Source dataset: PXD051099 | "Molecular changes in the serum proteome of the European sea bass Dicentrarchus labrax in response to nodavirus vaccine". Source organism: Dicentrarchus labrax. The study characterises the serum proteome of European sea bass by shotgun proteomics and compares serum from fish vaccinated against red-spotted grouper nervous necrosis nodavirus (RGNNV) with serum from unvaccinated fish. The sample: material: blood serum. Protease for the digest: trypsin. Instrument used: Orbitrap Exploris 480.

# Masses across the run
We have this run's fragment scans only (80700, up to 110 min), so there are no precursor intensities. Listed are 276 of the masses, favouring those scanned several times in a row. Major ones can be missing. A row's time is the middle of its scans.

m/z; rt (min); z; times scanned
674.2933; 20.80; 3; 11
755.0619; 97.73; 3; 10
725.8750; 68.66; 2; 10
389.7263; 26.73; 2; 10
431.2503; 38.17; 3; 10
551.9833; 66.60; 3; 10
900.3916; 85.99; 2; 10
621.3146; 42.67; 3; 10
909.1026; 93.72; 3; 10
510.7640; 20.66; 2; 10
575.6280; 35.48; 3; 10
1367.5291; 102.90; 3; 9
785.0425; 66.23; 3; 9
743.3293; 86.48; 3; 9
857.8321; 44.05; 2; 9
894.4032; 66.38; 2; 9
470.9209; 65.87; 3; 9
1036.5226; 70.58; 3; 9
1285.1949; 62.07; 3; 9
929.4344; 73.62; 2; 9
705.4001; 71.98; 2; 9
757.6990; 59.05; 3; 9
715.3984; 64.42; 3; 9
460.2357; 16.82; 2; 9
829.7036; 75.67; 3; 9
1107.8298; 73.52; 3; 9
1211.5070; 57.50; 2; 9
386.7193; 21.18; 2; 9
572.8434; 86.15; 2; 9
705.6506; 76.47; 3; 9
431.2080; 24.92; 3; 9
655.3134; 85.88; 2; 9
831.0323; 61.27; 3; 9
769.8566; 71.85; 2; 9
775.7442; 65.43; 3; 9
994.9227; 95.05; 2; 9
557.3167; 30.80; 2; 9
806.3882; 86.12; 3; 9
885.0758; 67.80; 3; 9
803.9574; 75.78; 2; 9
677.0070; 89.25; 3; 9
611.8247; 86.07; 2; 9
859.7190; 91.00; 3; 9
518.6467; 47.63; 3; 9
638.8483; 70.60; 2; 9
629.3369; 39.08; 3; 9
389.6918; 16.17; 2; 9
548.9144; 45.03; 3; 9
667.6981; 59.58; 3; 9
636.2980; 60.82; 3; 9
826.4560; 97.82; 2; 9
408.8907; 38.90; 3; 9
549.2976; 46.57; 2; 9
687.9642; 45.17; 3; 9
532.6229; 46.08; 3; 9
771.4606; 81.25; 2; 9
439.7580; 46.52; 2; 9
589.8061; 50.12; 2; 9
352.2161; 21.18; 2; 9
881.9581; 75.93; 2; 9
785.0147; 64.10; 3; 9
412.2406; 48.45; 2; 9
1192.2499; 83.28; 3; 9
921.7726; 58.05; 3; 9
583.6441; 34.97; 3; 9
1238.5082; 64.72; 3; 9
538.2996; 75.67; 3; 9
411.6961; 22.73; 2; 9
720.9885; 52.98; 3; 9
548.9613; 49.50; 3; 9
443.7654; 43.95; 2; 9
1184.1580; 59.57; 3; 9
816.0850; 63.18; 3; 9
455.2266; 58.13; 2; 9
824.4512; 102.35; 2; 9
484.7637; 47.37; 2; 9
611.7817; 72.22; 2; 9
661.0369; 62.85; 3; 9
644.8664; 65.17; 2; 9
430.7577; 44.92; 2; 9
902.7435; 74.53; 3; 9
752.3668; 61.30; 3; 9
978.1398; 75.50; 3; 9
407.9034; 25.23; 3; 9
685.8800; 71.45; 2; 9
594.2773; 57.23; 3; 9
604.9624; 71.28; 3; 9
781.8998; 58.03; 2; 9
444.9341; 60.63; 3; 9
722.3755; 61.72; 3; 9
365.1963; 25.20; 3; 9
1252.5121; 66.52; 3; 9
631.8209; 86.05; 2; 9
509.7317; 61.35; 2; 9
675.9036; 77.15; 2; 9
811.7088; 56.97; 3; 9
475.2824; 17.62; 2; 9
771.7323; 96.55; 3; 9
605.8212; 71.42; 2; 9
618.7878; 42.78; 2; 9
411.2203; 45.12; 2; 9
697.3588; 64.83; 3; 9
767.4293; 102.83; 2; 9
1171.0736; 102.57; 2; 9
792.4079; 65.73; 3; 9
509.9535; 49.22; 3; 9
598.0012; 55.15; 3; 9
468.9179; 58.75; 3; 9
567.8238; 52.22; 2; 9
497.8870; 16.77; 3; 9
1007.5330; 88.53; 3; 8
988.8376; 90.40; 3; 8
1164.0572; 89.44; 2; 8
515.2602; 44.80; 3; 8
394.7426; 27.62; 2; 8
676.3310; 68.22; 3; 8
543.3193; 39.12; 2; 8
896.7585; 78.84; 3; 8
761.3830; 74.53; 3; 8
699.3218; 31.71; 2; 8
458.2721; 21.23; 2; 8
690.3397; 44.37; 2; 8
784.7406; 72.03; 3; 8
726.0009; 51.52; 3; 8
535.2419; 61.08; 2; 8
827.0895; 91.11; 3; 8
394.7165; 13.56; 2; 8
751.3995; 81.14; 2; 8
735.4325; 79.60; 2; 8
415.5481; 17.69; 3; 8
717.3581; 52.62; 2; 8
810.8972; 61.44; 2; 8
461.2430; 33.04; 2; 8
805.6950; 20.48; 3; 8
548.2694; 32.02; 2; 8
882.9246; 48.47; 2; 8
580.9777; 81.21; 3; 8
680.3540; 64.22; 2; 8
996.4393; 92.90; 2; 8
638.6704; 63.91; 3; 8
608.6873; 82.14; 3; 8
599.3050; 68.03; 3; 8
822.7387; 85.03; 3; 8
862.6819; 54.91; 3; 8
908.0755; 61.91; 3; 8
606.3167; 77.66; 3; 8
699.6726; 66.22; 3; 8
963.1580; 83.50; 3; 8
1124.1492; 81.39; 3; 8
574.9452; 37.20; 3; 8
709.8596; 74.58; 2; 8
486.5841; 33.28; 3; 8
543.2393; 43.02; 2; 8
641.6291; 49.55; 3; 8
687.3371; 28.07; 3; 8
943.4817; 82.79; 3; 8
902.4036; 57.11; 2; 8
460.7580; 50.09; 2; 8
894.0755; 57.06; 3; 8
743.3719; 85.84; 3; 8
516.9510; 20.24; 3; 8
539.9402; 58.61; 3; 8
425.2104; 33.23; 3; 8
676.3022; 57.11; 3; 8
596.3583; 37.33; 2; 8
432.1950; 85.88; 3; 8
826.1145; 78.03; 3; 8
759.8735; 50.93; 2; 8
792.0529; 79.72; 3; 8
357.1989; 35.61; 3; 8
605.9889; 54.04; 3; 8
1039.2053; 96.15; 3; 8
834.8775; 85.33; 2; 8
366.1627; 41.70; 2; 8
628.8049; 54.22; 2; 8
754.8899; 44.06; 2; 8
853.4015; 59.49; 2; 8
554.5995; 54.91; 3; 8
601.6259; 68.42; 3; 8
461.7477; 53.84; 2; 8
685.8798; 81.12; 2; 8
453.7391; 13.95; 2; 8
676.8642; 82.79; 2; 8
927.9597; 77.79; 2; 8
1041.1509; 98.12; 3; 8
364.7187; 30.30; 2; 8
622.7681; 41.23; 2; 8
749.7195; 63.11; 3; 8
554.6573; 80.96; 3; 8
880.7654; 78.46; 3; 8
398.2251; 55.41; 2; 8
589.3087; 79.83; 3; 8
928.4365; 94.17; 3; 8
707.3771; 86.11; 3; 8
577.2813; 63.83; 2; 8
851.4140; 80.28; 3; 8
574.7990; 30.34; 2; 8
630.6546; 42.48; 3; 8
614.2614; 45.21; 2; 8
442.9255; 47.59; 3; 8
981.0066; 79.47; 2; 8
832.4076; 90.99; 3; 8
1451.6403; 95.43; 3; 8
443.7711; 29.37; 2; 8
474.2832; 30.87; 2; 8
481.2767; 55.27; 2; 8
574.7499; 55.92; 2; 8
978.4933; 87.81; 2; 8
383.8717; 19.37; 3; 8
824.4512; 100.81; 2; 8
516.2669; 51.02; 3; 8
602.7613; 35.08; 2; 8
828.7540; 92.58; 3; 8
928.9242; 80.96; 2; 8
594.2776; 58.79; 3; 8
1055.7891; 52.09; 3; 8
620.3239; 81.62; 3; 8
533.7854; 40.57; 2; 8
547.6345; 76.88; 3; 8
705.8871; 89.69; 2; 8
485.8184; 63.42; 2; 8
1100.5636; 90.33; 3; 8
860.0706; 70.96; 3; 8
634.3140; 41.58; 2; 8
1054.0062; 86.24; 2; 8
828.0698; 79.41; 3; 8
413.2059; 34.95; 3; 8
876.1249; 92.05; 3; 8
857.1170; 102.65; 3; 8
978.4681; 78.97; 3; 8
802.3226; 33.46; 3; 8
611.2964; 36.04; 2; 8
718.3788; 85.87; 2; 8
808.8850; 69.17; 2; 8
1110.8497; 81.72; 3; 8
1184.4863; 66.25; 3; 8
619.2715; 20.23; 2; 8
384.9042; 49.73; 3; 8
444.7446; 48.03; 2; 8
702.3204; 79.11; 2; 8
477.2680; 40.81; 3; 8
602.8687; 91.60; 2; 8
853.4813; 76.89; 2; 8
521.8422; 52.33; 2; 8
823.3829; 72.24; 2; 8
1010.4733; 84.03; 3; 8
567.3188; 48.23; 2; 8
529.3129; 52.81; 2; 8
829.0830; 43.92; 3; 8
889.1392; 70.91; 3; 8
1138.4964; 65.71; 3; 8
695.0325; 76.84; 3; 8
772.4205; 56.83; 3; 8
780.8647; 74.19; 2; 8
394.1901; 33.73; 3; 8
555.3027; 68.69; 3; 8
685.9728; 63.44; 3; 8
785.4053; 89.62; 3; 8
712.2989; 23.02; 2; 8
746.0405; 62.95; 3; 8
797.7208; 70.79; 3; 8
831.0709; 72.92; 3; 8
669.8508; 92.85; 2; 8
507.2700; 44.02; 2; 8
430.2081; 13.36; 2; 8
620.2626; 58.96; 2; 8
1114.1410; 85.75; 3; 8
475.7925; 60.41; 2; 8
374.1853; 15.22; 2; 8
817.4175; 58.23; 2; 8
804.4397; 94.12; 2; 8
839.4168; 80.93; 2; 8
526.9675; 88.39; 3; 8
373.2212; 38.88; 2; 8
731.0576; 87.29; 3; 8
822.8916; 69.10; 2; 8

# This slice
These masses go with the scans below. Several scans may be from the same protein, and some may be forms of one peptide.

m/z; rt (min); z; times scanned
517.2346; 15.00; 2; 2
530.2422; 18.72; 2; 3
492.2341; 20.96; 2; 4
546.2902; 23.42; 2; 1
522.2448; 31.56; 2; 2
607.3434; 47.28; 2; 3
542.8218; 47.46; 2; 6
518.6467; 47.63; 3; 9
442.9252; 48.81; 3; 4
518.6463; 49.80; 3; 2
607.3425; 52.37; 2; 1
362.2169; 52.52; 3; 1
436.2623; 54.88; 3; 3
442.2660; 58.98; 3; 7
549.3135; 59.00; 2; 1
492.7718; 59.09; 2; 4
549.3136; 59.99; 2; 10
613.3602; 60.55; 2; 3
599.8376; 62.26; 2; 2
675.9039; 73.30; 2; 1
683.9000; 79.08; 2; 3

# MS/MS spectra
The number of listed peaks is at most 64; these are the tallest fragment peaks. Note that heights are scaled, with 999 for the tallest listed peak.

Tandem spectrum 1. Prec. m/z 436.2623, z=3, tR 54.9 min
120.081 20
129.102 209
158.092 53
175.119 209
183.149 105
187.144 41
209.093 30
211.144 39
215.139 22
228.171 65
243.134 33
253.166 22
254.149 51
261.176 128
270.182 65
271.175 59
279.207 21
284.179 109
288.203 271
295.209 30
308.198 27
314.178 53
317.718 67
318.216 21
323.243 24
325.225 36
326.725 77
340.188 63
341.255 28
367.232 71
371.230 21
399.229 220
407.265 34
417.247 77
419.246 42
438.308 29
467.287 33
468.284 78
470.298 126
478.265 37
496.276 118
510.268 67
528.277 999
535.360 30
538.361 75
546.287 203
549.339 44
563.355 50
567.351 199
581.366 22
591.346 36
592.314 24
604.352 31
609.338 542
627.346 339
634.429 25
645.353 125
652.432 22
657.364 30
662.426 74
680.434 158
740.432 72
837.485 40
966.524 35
Sequence: no confident match

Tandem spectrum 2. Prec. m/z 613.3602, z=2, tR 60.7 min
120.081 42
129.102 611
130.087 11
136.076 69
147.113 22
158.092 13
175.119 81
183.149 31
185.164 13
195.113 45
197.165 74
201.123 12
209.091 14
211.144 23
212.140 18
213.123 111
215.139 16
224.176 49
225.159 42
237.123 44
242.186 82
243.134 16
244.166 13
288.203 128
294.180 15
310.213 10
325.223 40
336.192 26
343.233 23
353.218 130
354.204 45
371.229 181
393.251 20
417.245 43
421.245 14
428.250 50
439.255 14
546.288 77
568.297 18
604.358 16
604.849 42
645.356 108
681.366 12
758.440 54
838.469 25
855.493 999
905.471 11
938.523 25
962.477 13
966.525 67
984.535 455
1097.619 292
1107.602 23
Sequence: KLEPIVEELR - confident
Protein: Apolipoprotein A-I (LOC127362115, A0A8P4GDQ8)
Explained peaks:
  175.12 y1
  288.20 y2
  417.25 y3
  546.29 y4
  645.36 y5
  758.44 y6
  855.49 y7
  428.25 y7^2+
  984.54 y8
  1097.62 y9
  242.19 b2
  371.23 b3
  938.52 b8
  158.09 y1-17
  838.47 y7-17
  966.53 y8-18
  224.18 b2-18
  225.16 b2-17
  353.22 b3-18
  354.20 b3-17
  343.23 a3
  604.36 prec-18^2+
  604.85 prec-17^2+
  183.15 int PI-28
  211.14 int PI
  215.14 int LE-28
  243.13 int LE
  310.21 int PIV
  439.26 int EPIV
  568.30 int PIVEE

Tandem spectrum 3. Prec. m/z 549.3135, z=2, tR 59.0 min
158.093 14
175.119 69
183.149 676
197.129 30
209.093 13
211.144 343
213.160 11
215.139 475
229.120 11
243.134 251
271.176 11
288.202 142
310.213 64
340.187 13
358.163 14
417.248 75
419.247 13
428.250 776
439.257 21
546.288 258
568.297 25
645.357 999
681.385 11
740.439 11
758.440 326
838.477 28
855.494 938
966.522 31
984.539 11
Compared with scan 2, the neutral mass is about 128.09 Da lighter. The peaks in common include scan 2's y2, y3, y4, y5, y6, y7, y7^2+ and y8. Shifted by that mass: scan 2's b3 to 243.13 (b2 here).
Sequence: LEPIVEELR - confident
Protein: Apolipoprotein A-I (LOC127362115, A0A8P4GDQ8)
Explained peaks:
  175.12 y1
  288.20 y2
  417.25 y3
  546.29 y4
  645.36 y5
  758.44 y6
  855.49 y7
  428.25 y7^2+
  984.54 y8
  243.13 b2
  340.19 b3
  681.39 b6
  158.09 y1-17
  271.18 y2-17
  419.25 y7-18^2+
  966.52 y8-18
  215.14 a2
  183.15 int PI-28
  211.14 int PI
  213.16 int IV
  229.12 int VE
  310.21 int PIV
  358.16 int VEE
  439.26 int EPIV
  568.30 int PIVEE

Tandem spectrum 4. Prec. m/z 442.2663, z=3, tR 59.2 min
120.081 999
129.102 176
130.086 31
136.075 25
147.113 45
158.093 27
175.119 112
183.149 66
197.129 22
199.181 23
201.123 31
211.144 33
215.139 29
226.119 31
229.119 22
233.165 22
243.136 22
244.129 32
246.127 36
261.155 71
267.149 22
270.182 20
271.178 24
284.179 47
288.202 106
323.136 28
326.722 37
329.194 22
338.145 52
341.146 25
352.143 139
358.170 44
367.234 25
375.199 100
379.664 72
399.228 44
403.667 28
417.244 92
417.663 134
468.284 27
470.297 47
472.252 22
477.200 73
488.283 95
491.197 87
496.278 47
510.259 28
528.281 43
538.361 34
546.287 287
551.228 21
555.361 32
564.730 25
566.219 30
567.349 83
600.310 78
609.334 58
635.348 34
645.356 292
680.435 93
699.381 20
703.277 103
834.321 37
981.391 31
Compared with scan 2, this peptide measures about 99.07 Da heavier. Shared peaks include scan 2's y1, y2, y3, y4 and y5. Moved by the same mass: scan 2's b3 to 470.30 (b4 here).
Sequence: VKLEPIVEELR - confident
Protein: Apolipoprotein A-I (LOC127362115, A0A8P4GDQ8)
Explained peaks:
  175.12 y1
  288.20 y2
  417.24 y3
  546.29 y4
  645.36 y5
  470.30 b4
  567.35 b5
  284.18 b5^2+
  680.44 b6
  158.09 y1-17
  271.18 y2-17
  528.28 y4-18
  211.14 b2-17
  468.28 int KLEP

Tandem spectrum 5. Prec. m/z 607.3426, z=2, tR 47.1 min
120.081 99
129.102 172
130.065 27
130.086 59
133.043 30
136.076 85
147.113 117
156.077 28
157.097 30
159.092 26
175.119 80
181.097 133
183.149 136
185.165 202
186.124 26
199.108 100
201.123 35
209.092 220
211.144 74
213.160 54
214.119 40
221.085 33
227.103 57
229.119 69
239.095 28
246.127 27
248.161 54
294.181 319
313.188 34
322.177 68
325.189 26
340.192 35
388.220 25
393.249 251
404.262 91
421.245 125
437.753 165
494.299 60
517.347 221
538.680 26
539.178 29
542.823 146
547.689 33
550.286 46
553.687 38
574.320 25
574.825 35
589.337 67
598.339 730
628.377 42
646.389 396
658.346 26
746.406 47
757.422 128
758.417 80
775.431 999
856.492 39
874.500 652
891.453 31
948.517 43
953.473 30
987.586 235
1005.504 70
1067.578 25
Sequence: EPIVEELRTK - confident
Protein: Apolipoprotein A-I (LOC127362115, A0A8P4GDQ8)
Explained peaks:
  147.11 y1
  248.16 y2
  404.26 y3
  517.35 y4
  646.39 y5
  775.43 y6
  388.22 y6^2+
  874.50 y7
  437.75 y7^2+
  987.59 y8
  494.30 y8^2+
  542.82 y9^2+
  227.10 b2
  1067.58 b9
  129.10 y1-18
  130.09 y1-17
  628.38 y5-18
  757.42 y6-18
  856.49 y7-18
  209.09 b2-18
  322.18 b3-18
  421.25 b4-18
  550.29 b5-18
  948.52 b8-18
  199.11 a2
  598.34 prec-18^2+
  183.15 int PI-28
  185.17 int IV-28
  201.12 int VE-28
  211.14 int PI
  213.16 int IV
  229.12 int VE

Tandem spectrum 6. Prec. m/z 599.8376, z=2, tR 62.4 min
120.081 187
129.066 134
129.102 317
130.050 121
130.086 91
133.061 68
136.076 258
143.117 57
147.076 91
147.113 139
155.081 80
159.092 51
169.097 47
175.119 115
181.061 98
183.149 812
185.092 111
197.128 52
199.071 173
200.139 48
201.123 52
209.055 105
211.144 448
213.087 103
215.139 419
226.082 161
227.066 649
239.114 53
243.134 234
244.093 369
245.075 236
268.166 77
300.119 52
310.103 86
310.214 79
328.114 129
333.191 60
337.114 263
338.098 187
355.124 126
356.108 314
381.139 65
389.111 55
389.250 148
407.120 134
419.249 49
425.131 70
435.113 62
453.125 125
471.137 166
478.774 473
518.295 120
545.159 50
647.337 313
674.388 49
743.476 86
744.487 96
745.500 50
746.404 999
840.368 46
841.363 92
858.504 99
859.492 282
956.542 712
Relative to scan 3, this peptide measures about 101.05 Da heavier. The peaks in common include that scan's b2. Moved by the same mass: scan 3's y2 to 389.25 (y3 here), y3 to 518.30 (y4 here), y4 to 647.34 (y5 here), y5 to 746.40 (y6 here), y6 to 859.49 (y7 here).
Sequence: LEPIVEELRT - confident
Protein: Apolipoprotein A-I (LOC127362115, A0A8P4GDQ8)
Explained peaks:
  389.25 y3
  518.30 y4
  647.34 y5
  746.40 y6
  859.49 y7
  956.54 y8
  478.77 y8^2+
  243.13 b2
  215.14 a2
  310.21 int PIV

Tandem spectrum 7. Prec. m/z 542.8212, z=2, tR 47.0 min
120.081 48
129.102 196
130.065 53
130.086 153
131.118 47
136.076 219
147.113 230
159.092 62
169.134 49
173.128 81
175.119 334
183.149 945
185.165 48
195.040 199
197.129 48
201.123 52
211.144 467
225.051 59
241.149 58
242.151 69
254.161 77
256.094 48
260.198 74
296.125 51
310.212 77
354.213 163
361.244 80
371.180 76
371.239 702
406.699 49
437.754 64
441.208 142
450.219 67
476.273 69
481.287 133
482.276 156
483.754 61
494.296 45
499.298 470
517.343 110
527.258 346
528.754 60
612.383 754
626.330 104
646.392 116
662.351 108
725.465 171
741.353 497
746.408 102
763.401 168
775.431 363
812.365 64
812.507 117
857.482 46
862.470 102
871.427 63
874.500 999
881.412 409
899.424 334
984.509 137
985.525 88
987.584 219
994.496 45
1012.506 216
Compared with scan 5, the neutral mass is about 129.04 Da lighter. The peaks in common include that scan's y1, y4, y5, y6, y7, y7^2+, y8 and y8^2+.
Sequence: PIVEELRTK - confident
Protein: Apolipoprotein A-I (LOC127362115, A0A8P4GDQ8)
Explained peaks:
  147.11 y1
  517.34 y4
  646.39 y5
  775.43 y6
  874.50 y7
  437.75 y7^2+
  987.58 y8
  494.30 y8^2+
  211.14 b2
  310.21 b3
  129.10 y1-18
  130.09 y1-17
  183.15 a2
  371.24 int LRT

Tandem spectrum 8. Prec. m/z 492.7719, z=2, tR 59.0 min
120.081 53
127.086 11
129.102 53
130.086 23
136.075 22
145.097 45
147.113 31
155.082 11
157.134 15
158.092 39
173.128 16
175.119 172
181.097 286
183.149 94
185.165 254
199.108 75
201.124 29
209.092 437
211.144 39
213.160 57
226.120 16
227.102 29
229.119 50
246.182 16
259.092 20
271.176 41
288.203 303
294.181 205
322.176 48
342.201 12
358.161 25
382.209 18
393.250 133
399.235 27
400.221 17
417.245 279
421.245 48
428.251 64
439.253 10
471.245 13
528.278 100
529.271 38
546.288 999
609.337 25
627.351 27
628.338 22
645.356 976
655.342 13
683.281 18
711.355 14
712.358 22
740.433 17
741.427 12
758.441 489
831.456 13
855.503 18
Against scan 3, the neutral mass is about 113.08 Da lighter. Recurring here: scan 3's y1, y2, y3, y4, y5, y6 and y7^2+. Moved by the same mass: scan 3's b3 to 227.10 (b2 here).
Sequence: EPIVEELR - confident
Protein: Apolipoprotein A-I (LOC127362115, A0A8P4GDQ8)
Explained peaks:
  175.12 y1
  288.20 y2
  417.25 y3
  546.29 y4
  645.36 y5
  758.44 y6
  428.25 y7^2+
  227.10 b2
  439.25 b4
  158.09 y1-17
  271.18 y2-17
  399.24 y3-18
  400.22 y3-17
  528.28 y4-18
  627.35 y5-18
  740.43 y6-18
  209.09 b2-18
  322.18 b3-18
  421.25 b4-18
  199.11 a2
  183.15 int PI-28
  185.17 int IV-28
  201.12 int VE-28
  211.14 int PI
  213.16 int IV
  229.12 int VE
  259.09 int EE
  342.20 int IVE
  358.16 int VEE
  471.25 int IVEE

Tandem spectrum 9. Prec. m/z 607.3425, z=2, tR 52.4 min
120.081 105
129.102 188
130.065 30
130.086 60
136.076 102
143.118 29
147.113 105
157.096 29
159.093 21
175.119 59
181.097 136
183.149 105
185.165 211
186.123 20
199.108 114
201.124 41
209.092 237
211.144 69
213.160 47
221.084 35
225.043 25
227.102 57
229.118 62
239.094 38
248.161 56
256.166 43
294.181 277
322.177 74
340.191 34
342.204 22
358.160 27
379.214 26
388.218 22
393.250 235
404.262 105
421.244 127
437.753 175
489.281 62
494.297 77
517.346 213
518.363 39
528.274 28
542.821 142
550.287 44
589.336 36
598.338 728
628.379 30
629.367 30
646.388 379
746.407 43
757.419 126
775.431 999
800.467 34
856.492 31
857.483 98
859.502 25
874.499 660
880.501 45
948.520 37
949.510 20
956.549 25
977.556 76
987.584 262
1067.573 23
The same precursor as scan 5, but 5 min later. The peaks in common include scan 5's y5, y6, y6^2+, y7, y7^2+, y8, y8^2+ and y9^2+.
Sequence: EPIVEELRTK - confident
Protein: Apolipoprotein A-I (LOC127362115, A0A8P4GDQ8)
Explained peaks:
  147.11 y1
  248.16 y2
  404.26 y3
  517.35 y4
  646.39 y5
  775.43 y6
  388.22 y6^2+
  874.50 y7
  437.75 y7^2+
  987.58 y8
  494.30 y8^2+
  542.82 y9^2+
  227.10 b2
  340.19 b3
  1067.57 b9
  129.10 y1-18
  130.09 y1-17
  628.38 y5-18
  629.37 y5-17
  757.42 y6-18
  379.21 y6-18^2+
  856.49 y7-18
  209.09 b2-18
  322.18 b3-18
  421.24 b4-18
  550.29 b5-18
  948.52 b8-18
  199.11 a2
  598.34 prec-18^2+
  183.15 int PI-28
  185.17 int IV-28
  201.12 int VE-28
  211.14 int PI
  213.16 int IV
  229.12 int VE
  342.20 int IVE
  358.16 int VEE
  528.27 int EELR

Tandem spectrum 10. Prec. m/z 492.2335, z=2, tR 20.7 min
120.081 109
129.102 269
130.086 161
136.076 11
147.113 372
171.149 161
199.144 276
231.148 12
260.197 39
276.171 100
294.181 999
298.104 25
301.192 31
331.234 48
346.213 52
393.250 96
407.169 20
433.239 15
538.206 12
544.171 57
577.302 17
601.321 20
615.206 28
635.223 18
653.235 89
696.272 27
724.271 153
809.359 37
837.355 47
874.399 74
Sequence: HT(-h2o)ADMDALK - possible; else HTAD(-h2o)MDALK - possible
The doubt is over which residue is modified.
Protein: Apolipoprotein A-I (LOC127362115, A0A8P4GDQ8)
Explained peaks for the first candidate:
  147.11 y1
  260.20 y2
  331.23 y3
  577.30 y5
  407.17 b4
  538.21 b5
  653.24 b6
  724.27 b7
  837.36 b8
  129.10 y1-18
  130.09 y1-17
  635.22 b6-18
  809.36 a8

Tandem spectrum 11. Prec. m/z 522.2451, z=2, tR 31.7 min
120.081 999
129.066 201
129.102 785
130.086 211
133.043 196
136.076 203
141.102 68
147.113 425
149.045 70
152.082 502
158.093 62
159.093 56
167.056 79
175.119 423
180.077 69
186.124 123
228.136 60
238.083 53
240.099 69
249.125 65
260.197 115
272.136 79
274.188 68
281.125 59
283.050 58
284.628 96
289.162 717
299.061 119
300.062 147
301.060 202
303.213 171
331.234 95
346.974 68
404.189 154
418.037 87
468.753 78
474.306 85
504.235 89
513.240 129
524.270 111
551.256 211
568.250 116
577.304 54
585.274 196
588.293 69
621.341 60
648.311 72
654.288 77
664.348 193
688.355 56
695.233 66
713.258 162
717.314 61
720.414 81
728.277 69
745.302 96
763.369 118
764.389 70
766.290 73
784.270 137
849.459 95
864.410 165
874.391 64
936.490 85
Sequence: (ac)-HTADMDALK - probable
Protein: Apolipoprotein A-I (LOC127362115, A0A8P4GDQ8)
Explained peaks:
  147.11 y1
  260.20 y2
  331.23 y3
  577.30 y5
  763.37 y7
  864.41 y8
  180.08 b1
  281.13 b2
  713.26 b6
  129.10 y1-18
  130.09 y1-17
  766.29 b7-18
  152.08 a1
  513.24 prec-18^2+

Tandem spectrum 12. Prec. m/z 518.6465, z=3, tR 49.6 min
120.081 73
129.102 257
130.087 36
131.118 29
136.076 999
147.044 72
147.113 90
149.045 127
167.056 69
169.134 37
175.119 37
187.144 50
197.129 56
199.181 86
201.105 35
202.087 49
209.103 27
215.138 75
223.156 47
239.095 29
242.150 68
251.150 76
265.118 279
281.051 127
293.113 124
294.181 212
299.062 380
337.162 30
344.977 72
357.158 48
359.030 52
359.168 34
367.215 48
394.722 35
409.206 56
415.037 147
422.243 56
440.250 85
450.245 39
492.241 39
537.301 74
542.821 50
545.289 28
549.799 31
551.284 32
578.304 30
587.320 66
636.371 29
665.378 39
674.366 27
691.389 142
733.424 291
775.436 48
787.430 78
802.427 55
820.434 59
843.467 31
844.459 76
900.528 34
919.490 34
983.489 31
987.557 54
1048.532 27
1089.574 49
Compared with scan 5, the neutral mass is about 340.25 Da heavier. The peaks in common include scan 5's y1, y6 and y9^2+.
Sequence: VKLEPIVEELRTK - probable
Protein: Apolipoprotein A-I (LOC127362115, A0A8P4GDQ8)
Explained peaks:
  147.11 y1
  775.44 y6
  542.82 y9^2+
  129.10 y1-18
  130.09 y1-17

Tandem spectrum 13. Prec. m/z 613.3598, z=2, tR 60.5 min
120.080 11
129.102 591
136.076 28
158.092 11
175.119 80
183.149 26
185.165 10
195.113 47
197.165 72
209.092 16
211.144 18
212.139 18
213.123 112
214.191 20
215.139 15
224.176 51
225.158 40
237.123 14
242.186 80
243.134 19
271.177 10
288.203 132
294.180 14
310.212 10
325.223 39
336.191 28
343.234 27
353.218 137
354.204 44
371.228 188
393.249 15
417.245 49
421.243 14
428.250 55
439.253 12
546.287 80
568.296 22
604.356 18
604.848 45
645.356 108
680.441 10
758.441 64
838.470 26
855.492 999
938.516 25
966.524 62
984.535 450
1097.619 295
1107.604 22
The same precursor as scan 2 and at about the same time. The peaks in common include that scan's y3, y4, y5, y6, y7, y7^2+, y8 and y9.
Sequence: KLEPIVEELR - confident
Protein: Apolipoprotein A-I (LOC127362115, A0A8P4GDQ8)
Explained peaks:
  175.12 y1
  288.20 y2
  417.25 y3
  546.29 y4
  645.36 y5
  758.44 y6
  855.49 y7
  428.25 y7^2+
  984.54 y8
  1097.62 y9
  242.19 b2
  371.23 b3
  938.52 b8
  158.09 y1-17
  271.18 y2-17
  838.47 y7-17
  966.52 y8-18
  224.18 b2-18
  225.16 b2-17
  353.22 b3-18
  354.20 b3-17
  214.19 a2
  343.23 a3
  604.36 prec-18^2+
  604.85 prec-17^2+
  183.15 int PI-28
  211.14 int PI
  215.14 int LE-28
  243.13 int LE
  310.21 int PIV
  439.25 int EPIV
  568.30 int PIVEE

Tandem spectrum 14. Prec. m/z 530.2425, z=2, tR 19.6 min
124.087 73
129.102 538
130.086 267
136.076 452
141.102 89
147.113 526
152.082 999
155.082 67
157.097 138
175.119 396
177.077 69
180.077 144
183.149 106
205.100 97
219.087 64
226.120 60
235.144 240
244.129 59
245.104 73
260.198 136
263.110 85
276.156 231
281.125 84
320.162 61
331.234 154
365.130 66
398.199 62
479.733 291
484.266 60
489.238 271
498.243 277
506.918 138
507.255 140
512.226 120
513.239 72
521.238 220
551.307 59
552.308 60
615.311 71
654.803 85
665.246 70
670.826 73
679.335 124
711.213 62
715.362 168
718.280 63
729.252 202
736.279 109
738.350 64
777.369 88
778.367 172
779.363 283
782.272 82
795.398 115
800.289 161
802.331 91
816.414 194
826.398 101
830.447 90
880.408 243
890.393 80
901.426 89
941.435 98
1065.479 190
Relative to scan 11, this peptide measures about 15.99 Da heavier. The peaks in common include scan 11's b1, b2, y1, y2 and y3. Moved by the same mass: that scan's b6 to 729.25, y7 to 779.36, y8 to 880.41.
Sequence: (ac)-HTADM(ox)DALK - probable
Protein: Apolipoprotein A-I (LOC127362115, A0A8P4GDQ8)
Explained peaks:
  147.11 y1
  260.20 y2
  331.23 y3
  779.36 y7
  880.41 y8
  180.08 b1
  281.13 b2
  729.25 b6
  365.13 b6^2+
  800.29 b7
  129.10 y1-18
  130.09 y1-17
  715.36 y7-64
  816.41 y8-64
  782.27 b7-18
  152.08 a1
  498.24 prec-64^2+
  521.24 prec-18^2+

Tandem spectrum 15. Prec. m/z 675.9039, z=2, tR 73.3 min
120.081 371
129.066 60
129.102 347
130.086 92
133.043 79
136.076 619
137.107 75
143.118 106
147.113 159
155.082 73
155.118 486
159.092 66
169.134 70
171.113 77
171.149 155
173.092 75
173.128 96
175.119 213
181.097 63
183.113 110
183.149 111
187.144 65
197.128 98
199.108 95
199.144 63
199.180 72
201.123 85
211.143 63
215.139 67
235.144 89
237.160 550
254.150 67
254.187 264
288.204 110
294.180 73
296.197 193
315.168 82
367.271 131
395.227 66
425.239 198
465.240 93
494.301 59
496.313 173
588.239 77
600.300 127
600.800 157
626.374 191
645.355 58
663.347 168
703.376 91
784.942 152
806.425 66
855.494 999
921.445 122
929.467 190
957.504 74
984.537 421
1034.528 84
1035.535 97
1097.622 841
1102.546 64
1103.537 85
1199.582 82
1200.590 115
Relative to scan 4, the neutral mass is about 26.02 Da heavier. Shared peaks include that scan's y1, y2 and y5. Shifted by that mass: scan 4's b4 to 496.31.
Sequence: (+26)-VKLEPIVEELR - likely
Protein: Apolipoprotein A-I (LOC127362115, A0A8P4GDQ8), if the peptide is right
Explained peaks:
  175.12 y1
  288.20 y2
  645.36 y5
  855.49 y7
  984.54 y8
  1097.62 y9
  254.19 b2
  367.27 b3
  496.31 b4
  237.16 b2-17

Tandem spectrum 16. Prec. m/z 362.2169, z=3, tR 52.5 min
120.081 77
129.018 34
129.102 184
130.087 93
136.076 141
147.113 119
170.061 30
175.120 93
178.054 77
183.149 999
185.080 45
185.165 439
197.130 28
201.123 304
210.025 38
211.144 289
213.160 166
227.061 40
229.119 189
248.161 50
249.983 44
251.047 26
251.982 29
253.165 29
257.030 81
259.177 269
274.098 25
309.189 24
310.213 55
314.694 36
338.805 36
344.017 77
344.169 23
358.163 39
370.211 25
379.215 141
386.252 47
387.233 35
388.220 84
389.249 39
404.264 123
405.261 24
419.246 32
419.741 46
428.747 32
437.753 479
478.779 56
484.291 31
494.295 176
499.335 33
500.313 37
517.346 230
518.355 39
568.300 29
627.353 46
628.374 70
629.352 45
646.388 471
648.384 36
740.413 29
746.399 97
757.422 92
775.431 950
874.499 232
Same neutral mass as scan 7, in a different charge state, but 6 min later. Recurring here: that scan's b3, y1, y4, y5, y6, y7, y7^2+ and y8^2+.
Sequence: PIVEELRTK - confident
Protein: Apolipoprotein A-I (LOC127362115, A0A8P4GDQ8)
Explained peaks:
  147.11 y1
  248.16 y2
  404.26 y3
  517.35 y4
  259.18 y4^2+
  646.39 y5
  775.43 y6
  388.22 y6^2+
  874.50 y7
  437.75 y7^2+
  494.30 y8^2+
  211.14 b2
  310.21 b3
  568.30 b5
  419.25 b7^2+
  129.10 y1-18
  130.09 y1-17
  386.25 y3-18
  387.23 y3-17
  499.34 y4-18
  628.37 y5-18
  314.69 y5-18^2+
  757.42 y6-18
  379.22 y6-18^2+
  428.75 y7-18^2+
  183.15 a2
  185.17 int IV-28
  201.12 int VE-28
  213.16 int IV
  229.12 int VE
  358.16 int VEE

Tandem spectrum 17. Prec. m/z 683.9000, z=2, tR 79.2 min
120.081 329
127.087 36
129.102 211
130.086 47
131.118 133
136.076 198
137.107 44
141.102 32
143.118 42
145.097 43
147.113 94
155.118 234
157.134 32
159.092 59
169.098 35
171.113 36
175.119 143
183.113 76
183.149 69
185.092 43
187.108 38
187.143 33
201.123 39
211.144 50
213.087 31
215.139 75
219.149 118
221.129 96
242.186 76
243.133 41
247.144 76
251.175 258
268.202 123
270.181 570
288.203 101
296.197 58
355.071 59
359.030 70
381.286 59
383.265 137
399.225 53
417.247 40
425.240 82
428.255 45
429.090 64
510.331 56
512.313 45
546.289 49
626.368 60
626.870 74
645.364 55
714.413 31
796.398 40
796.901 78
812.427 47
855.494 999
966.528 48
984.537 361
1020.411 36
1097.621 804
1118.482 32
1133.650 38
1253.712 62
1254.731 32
Relative to scan 4, the neutral mass is about 42.01 Da heavier. Recurring here: scan 4's y1, y2, y3, y4 and y5. Moved by the same mass: that scan's b4 to 512.31.
Sequence: (ac)-VKLEPIVEELR - probable
Protein: Apolipoprotein A-I (LOC127362115, A0A8P4GDQ8)
Explained peaks:
  175.12 y1
  288.20 y2
  417.25 y3
  546.29 y4
  645.36 y5
  855.49 y7
  428.26 y7^2+
  984.54 y8
  1097.62 y9
  270.18 b2
  383.27 b3
  512.31 b4
  966.53 y8-18
  242.19 a2
  183.15 int PI-28
  211.14 int PI
  215.14 int LE-28
  243.13 int LE

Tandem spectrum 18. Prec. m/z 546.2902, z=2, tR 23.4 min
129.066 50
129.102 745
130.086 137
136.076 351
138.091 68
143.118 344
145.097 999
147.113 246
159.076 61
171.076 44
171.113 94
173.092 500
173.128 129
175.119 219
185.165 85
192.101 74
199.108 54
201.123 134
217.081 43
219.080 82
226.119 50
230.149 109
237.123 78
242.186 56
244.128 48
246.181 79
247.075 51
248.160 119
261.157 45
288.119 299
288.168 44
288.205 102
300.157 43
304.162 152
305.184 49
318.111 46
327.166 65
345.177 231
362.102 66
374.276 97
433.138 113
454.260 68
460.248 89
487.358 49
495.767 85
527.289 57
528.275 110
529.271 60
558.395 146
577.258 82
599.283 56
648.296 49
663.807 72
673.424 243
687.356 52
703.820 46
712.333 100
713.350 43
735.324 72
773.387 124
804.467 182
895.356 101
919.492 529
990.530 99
Sequence: TADMDALKVK - confident
Protein: Apolipoprotein A-I (LOC127362115, A0A8P4GDQ8)
Explained peaks:
  147.11 y1
  246.18 y2
  374.28 y3
  487.36 y4
  558.40 y5
  673.42 y6
  804.47 y7
  919.49 y8
  460.25 y8^2+
  990.53 y9
  495.77 y9^2+
  173.09 b2
  288.12 b3
  129.10 y1-18
  130.09 y1-17
  145.10 a2
  219.08 int DM-28
  242.19 int LK
  247.08 int DM
  300.16 int DAL
  318.11 int ADM
  362.10 int DMD
  433.14 int ADMD

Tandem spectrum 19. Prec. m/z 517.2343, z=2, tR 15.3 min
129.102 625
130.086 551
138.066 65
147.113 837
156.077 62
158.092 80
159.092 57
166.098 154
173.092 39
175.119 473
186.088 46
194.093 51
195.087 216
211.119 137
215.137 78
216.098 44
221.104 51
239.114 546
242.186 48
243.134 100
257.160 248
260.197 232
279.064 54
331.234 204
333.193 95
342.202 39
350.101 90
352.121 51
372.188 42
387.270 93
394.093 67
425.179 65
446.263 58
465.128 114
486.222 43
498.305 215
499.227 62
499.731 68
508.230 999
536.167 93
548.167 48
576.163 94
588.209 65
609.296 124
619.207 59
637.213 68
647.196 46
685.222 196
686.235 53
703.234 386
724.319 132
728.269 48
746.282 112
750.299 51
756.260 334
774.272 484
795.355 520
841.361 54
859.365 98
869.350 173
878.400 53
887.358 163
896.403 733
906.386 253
Relative to scan 11, this peptide measures about 10.02 Da lighter. Shared peaks include that scan's y1, y2 and y3. Shifted by that mass: that scan's b6 to 703.23.
Sequence: HTADM(diox)DALK - probable
Protein: Apolipoprotein A-I (LOC127362115, A0A8P4GDQ8)
Explained peaks:
  147.11 y1
  260.20 y2
  331.23 y3
  446.26 y4
  609.30 y5
  724.32 y6
  795.36 y7
  896.40 y8
  239.11 b2
  425.18 b4
  588.21 b5
  703.23 b6
  352.12 b6^2+
  774.27 b7
  887.36 b8
  129.10 y1-18
  130.09 y1-17
  242.19 y2-18
  878.40 y8-18
  221.10 b2-18
  685.22 b6-18
  756.26 b7-18
  869.35 b8-18
  211.12 a2
  746.28 a7
  859.37 a8
  508.23 prec-18^2+
  173.09 int TA
  279.06 int DM(diox)
  350.10 int ADM(diox)
  394.09 int DM(diox)D
  465.13 int ADM(diox)D

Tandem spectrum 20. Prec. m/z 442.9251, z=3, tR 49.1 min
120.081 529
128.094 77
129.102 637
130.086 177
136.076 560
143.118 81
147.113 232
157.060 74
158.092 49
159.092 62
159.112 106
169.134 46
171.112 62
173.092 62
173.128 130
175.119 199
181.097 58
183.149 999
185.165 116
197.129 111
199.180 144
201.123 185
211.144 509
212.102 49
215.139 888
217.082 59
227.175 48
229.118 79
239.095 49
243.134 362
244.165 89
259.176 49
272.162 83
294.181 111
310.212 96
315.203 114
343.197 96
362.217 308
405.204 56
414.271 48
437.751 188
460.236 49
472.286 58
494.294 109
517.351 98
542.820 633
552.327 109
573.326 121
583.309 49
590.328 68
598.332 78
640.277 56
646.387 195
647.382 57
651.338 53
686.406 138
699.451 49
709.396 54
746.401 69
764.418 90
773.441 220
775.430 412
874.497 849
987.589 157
Against scan 5, this peptide measures about 113.08 Da heavier. The peaks in common include that scan's y1, y5, y6, y7, y7^2+, y8, y8^2+ and y9^2+.
Sequence: LEPIVEELRTK - confident
Protein: Apolipoprotein A-I (LOC127362115, A0A8P4GDQ8)
Explained peaks:
  147.11 y1
  259.18 y4^2+
  646.39 y5
  775.43 y6
  874.50 y7
  437.75 y7^2+
  987.59 y8
  494.29 y8^2+
  542.82 y9^2+
  362.22 y9^3+
  243.13 b2
  129.10 y1-18
  130.09 y1-17
  598.33 y10-18^2+
  215.14 a2
  310.21 int PIV

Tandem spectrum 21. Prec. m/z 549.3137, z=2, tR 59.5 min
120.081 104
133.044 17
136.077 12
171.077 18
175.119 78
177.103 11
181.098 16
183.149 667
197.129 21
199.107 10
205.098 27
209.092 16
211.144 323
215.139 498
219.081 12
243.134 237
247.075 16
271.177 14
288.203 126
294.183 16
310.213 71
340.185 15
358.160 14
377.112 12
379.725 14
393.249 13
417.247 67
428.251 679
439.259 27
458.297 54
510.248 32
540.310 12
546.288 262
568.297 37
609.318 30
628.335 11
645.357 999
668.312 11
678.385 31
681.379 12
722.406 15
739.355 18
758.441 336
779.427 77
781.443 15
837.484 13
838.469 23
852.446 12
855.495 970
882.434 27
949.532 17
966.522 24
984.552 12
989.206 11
The same precursor as scan 3. Recurring here: that scan's y1, y2, y3, y4, y5, y6, y7 and y7^2+.
Sequence: LEPIVEELR - confident
Protein: Apolipoprotein A-I (LOC127362115, A0A8P4GDQ8)
Explained peaks:
  175.12 y1
  288.20 y2
  417.25 y3
  546.29 y4
  645.36 y5
  758.44 y6
  379.73 y6^2+
  855.50 y7
  428.25 y7^2+
  243.13 b2
  340.19 b3
  681.38 b6
  271.18 y2-17
  628.34 y5-17
  837.48 y7-18
  838.47 y7-17
  966.52 y8-18
  215.14 a2
  540.31 prec-18^2+
  183.15 int PI-28
  211.14 int PI
  310.21 int PIV
  358.16 int VEE
  439.26 int EPIV
  568.30 int PIVEE

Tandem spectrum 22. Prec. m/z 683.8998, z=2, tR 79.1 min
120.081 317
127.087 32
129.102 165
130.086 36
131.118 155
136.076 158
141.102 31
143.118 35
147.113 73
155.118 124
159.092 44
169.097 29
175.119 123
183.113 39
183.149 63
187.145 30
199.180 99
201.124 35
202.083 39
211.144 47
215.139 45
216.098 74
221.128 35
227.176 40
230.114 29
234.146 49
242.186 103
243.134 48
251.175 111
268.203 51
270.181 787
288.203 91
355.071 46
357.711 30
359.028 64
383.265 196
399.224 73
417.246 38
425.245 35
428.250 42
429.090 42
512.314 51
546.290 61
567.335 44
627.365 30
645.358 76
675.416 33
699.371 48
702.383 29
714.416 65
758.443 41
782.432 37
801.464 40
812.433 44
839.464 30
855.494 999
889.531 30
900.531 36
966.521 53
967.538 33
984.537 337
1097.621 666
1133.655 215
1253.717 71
Same precursor as scan 17 and at about the same time. The peaks in common include that scan's y2, y3, y4, y5, y7, y7^2+, y8 and y9.
Sequence: (ac)-VKLEPIVEELR - probable
Protein: Apolipoprotein A-I (LOC127362115, A0A8P4GDQ8)
Explained peaks:
  175.12 y1
  288.20 y2
  417.25 y3
  546.29 y4
  645.36 y5
  758.44 y6
  855.49 y7
  428.25 y7^2+
  984.54 y8
  1097.62 y9
  270.18 b2
  383.27 b3
  512.31 b4
  966.52 y8-18
  242.19 a2
  183.15 int PI-28
  211.14 int PI
  215.14 int LE-28
  243.13 int LE

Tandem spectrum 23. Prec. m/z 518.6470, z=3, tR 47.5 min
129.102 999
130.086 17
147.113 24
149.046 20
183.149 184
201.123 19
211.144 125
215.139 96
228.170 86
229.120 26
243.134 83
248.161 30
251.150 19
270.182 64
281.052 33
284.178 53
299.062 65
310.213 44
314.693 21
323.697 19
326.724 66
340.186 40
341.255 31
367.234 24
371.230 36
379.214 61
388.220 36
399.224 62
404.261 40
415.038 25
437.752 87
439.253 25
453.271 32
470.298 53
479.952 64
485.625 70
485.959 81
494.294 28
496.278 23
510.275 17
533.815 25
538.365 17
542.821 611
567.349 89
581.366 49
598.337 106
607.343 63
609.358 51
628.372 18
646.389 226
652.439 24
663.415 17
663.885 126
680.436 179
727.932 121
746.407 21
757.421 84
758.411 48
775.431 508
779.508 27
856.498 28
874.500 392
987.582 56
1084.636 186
The same precursor as scan 12, but 2 min earlier. Shared peaks include scan 12's y1, y6 and y9^2+.
Sequence: VKLEPIVEELRTK - confident
Protein: Apolipoprotein A-I (LOC127362115, A0A8P4GDQ8)
Explained peaks:
  147.11 y1
  248.16 y2
  404.26 y3
  646.39 y5
  323.70 y5^2+
  775.43 y6
  388.22 y6^2+
  874.50 y7
  437.75 y7^2+
  987.58 y8
  494.29 y8^2+
  1084.64 y9
  542.82 y9^2+
  607.34 y10^2+
  663.89 y11^2+
  727.93 y12^2+
  485.63 y12^3+
  228.17 b2
  341.26 b3
  470.30 b4
  567.35 b5
  284.18 b5^2+
  680.44 b6
  779.51 b7
  129.10 y1-18
  130.09 y1-17
  628.37 y5-18
  314.69 y5-18^2+
  757.42 y6-18
  758.41 y6-17
  379.21 y6-18^2+
  533.82 y9-18^2+
  598.34 y10-18^2+
  211.14 b2-17
  453.27 b4-17
  652.44 a6
  201.12 int VE-28
  215.14 int LE-28
  229.12 int VE
  243.13 int LE
  310.21 int PIV
  340.19 int LEP
  371.23 int KLE
  439.25 int EPIV
  485.96 y12^3+ iso1

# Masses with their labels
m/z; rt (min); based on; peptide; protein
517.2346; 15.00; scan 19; HTADM(diox)DALK; Apolipoprotein A-I (A0A8P4GDQ8)
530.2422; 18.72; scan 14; (ac)-HTADM(ox)DALK; Apolipoprotein A-I (A0A8P4GDQ8)
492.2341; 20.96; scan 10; HT(-h2o)ADMDALK (site uncertain); Apolipoprotein A-I (A0A8P4GDQ8)
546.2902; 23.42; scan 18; TADMDALKVK; Apolipoprotein A-I (A0A8P4GDQ8)
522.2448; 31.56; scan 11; (ac)-HTADMDALK; Apolipoprotein A-I (A0A8P4GDQ8)
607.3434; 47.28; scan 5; EPIVEELRTK; Apolipoprotein A-I (A0A8P4GDQ8)
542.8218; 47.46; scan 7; PIVEELRTK; Apolipoprotein A-I (A0A8P4GDQ8)
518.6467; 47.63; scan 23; VKLEPIVEELRTK; Apolipoprotein A-I (A0A8P4GDQ8)
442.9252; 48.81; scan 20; LEPIVEELRTK; Apolipoprotein A-I (A0A8P4GDQ8)
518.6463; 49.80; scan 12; VKLEPIVEELRTK; Apolipoprotein A-I (A0A8P4GDQ8)
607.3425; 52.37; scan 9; EPIVEELRTK; Apolipoprotein A-I (A0A8P4GDQ8)
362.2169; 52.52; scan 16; PIVEELRTK; Apolipoprotein A-I (A0A8P4GDQ8)
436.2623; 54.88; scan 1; unassigned; -
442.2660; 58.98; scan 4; VKLEPIVEELR; Apolipoprotein A-I (A0A8P4GDQ8)
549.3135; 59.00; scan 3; LEPIVEELR; Apolipoprotein A-I (A0A8P4GDQ8)
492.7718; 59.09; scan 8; EPIVEELR; Apolipoprotein A-I (A0A8P4GDQ8)
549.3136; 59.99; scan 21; LEPIVEELR; Apolipoprotein A-I (A0A8P4GDQ8)
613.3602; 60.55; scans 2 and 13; KLEPIVEELR; Apolipoprotein A-I (A0A8P4GDQ8)
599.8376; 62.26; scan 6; LEPIVEELRT; Apolipoprotein A-I (A0A8P4GDQ8)
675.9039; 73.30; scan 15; (+26)-VKLEPIVEELR (uncertain); Apolipoprotein A-I (A0A8P4GDQ8), if the peptide is right
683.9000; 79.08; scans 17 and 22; (ac)-VKLEPIVEELR; Apolipoprotein A-I (A0A8P4GDQ8)

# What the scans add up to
- Scans 2, 3, 4, 5, 6, 7, 8, 9, 10, 11, 12, 13, 14, 16, 17, 18, 19, 20, 21, 22 and 23: 11 peptides of Apolipoprotein A-I (LOC127362115, A0A8P4GDQ8). These scans cover residues 150-171 of its 263 residues. Scan 15 may belong here too.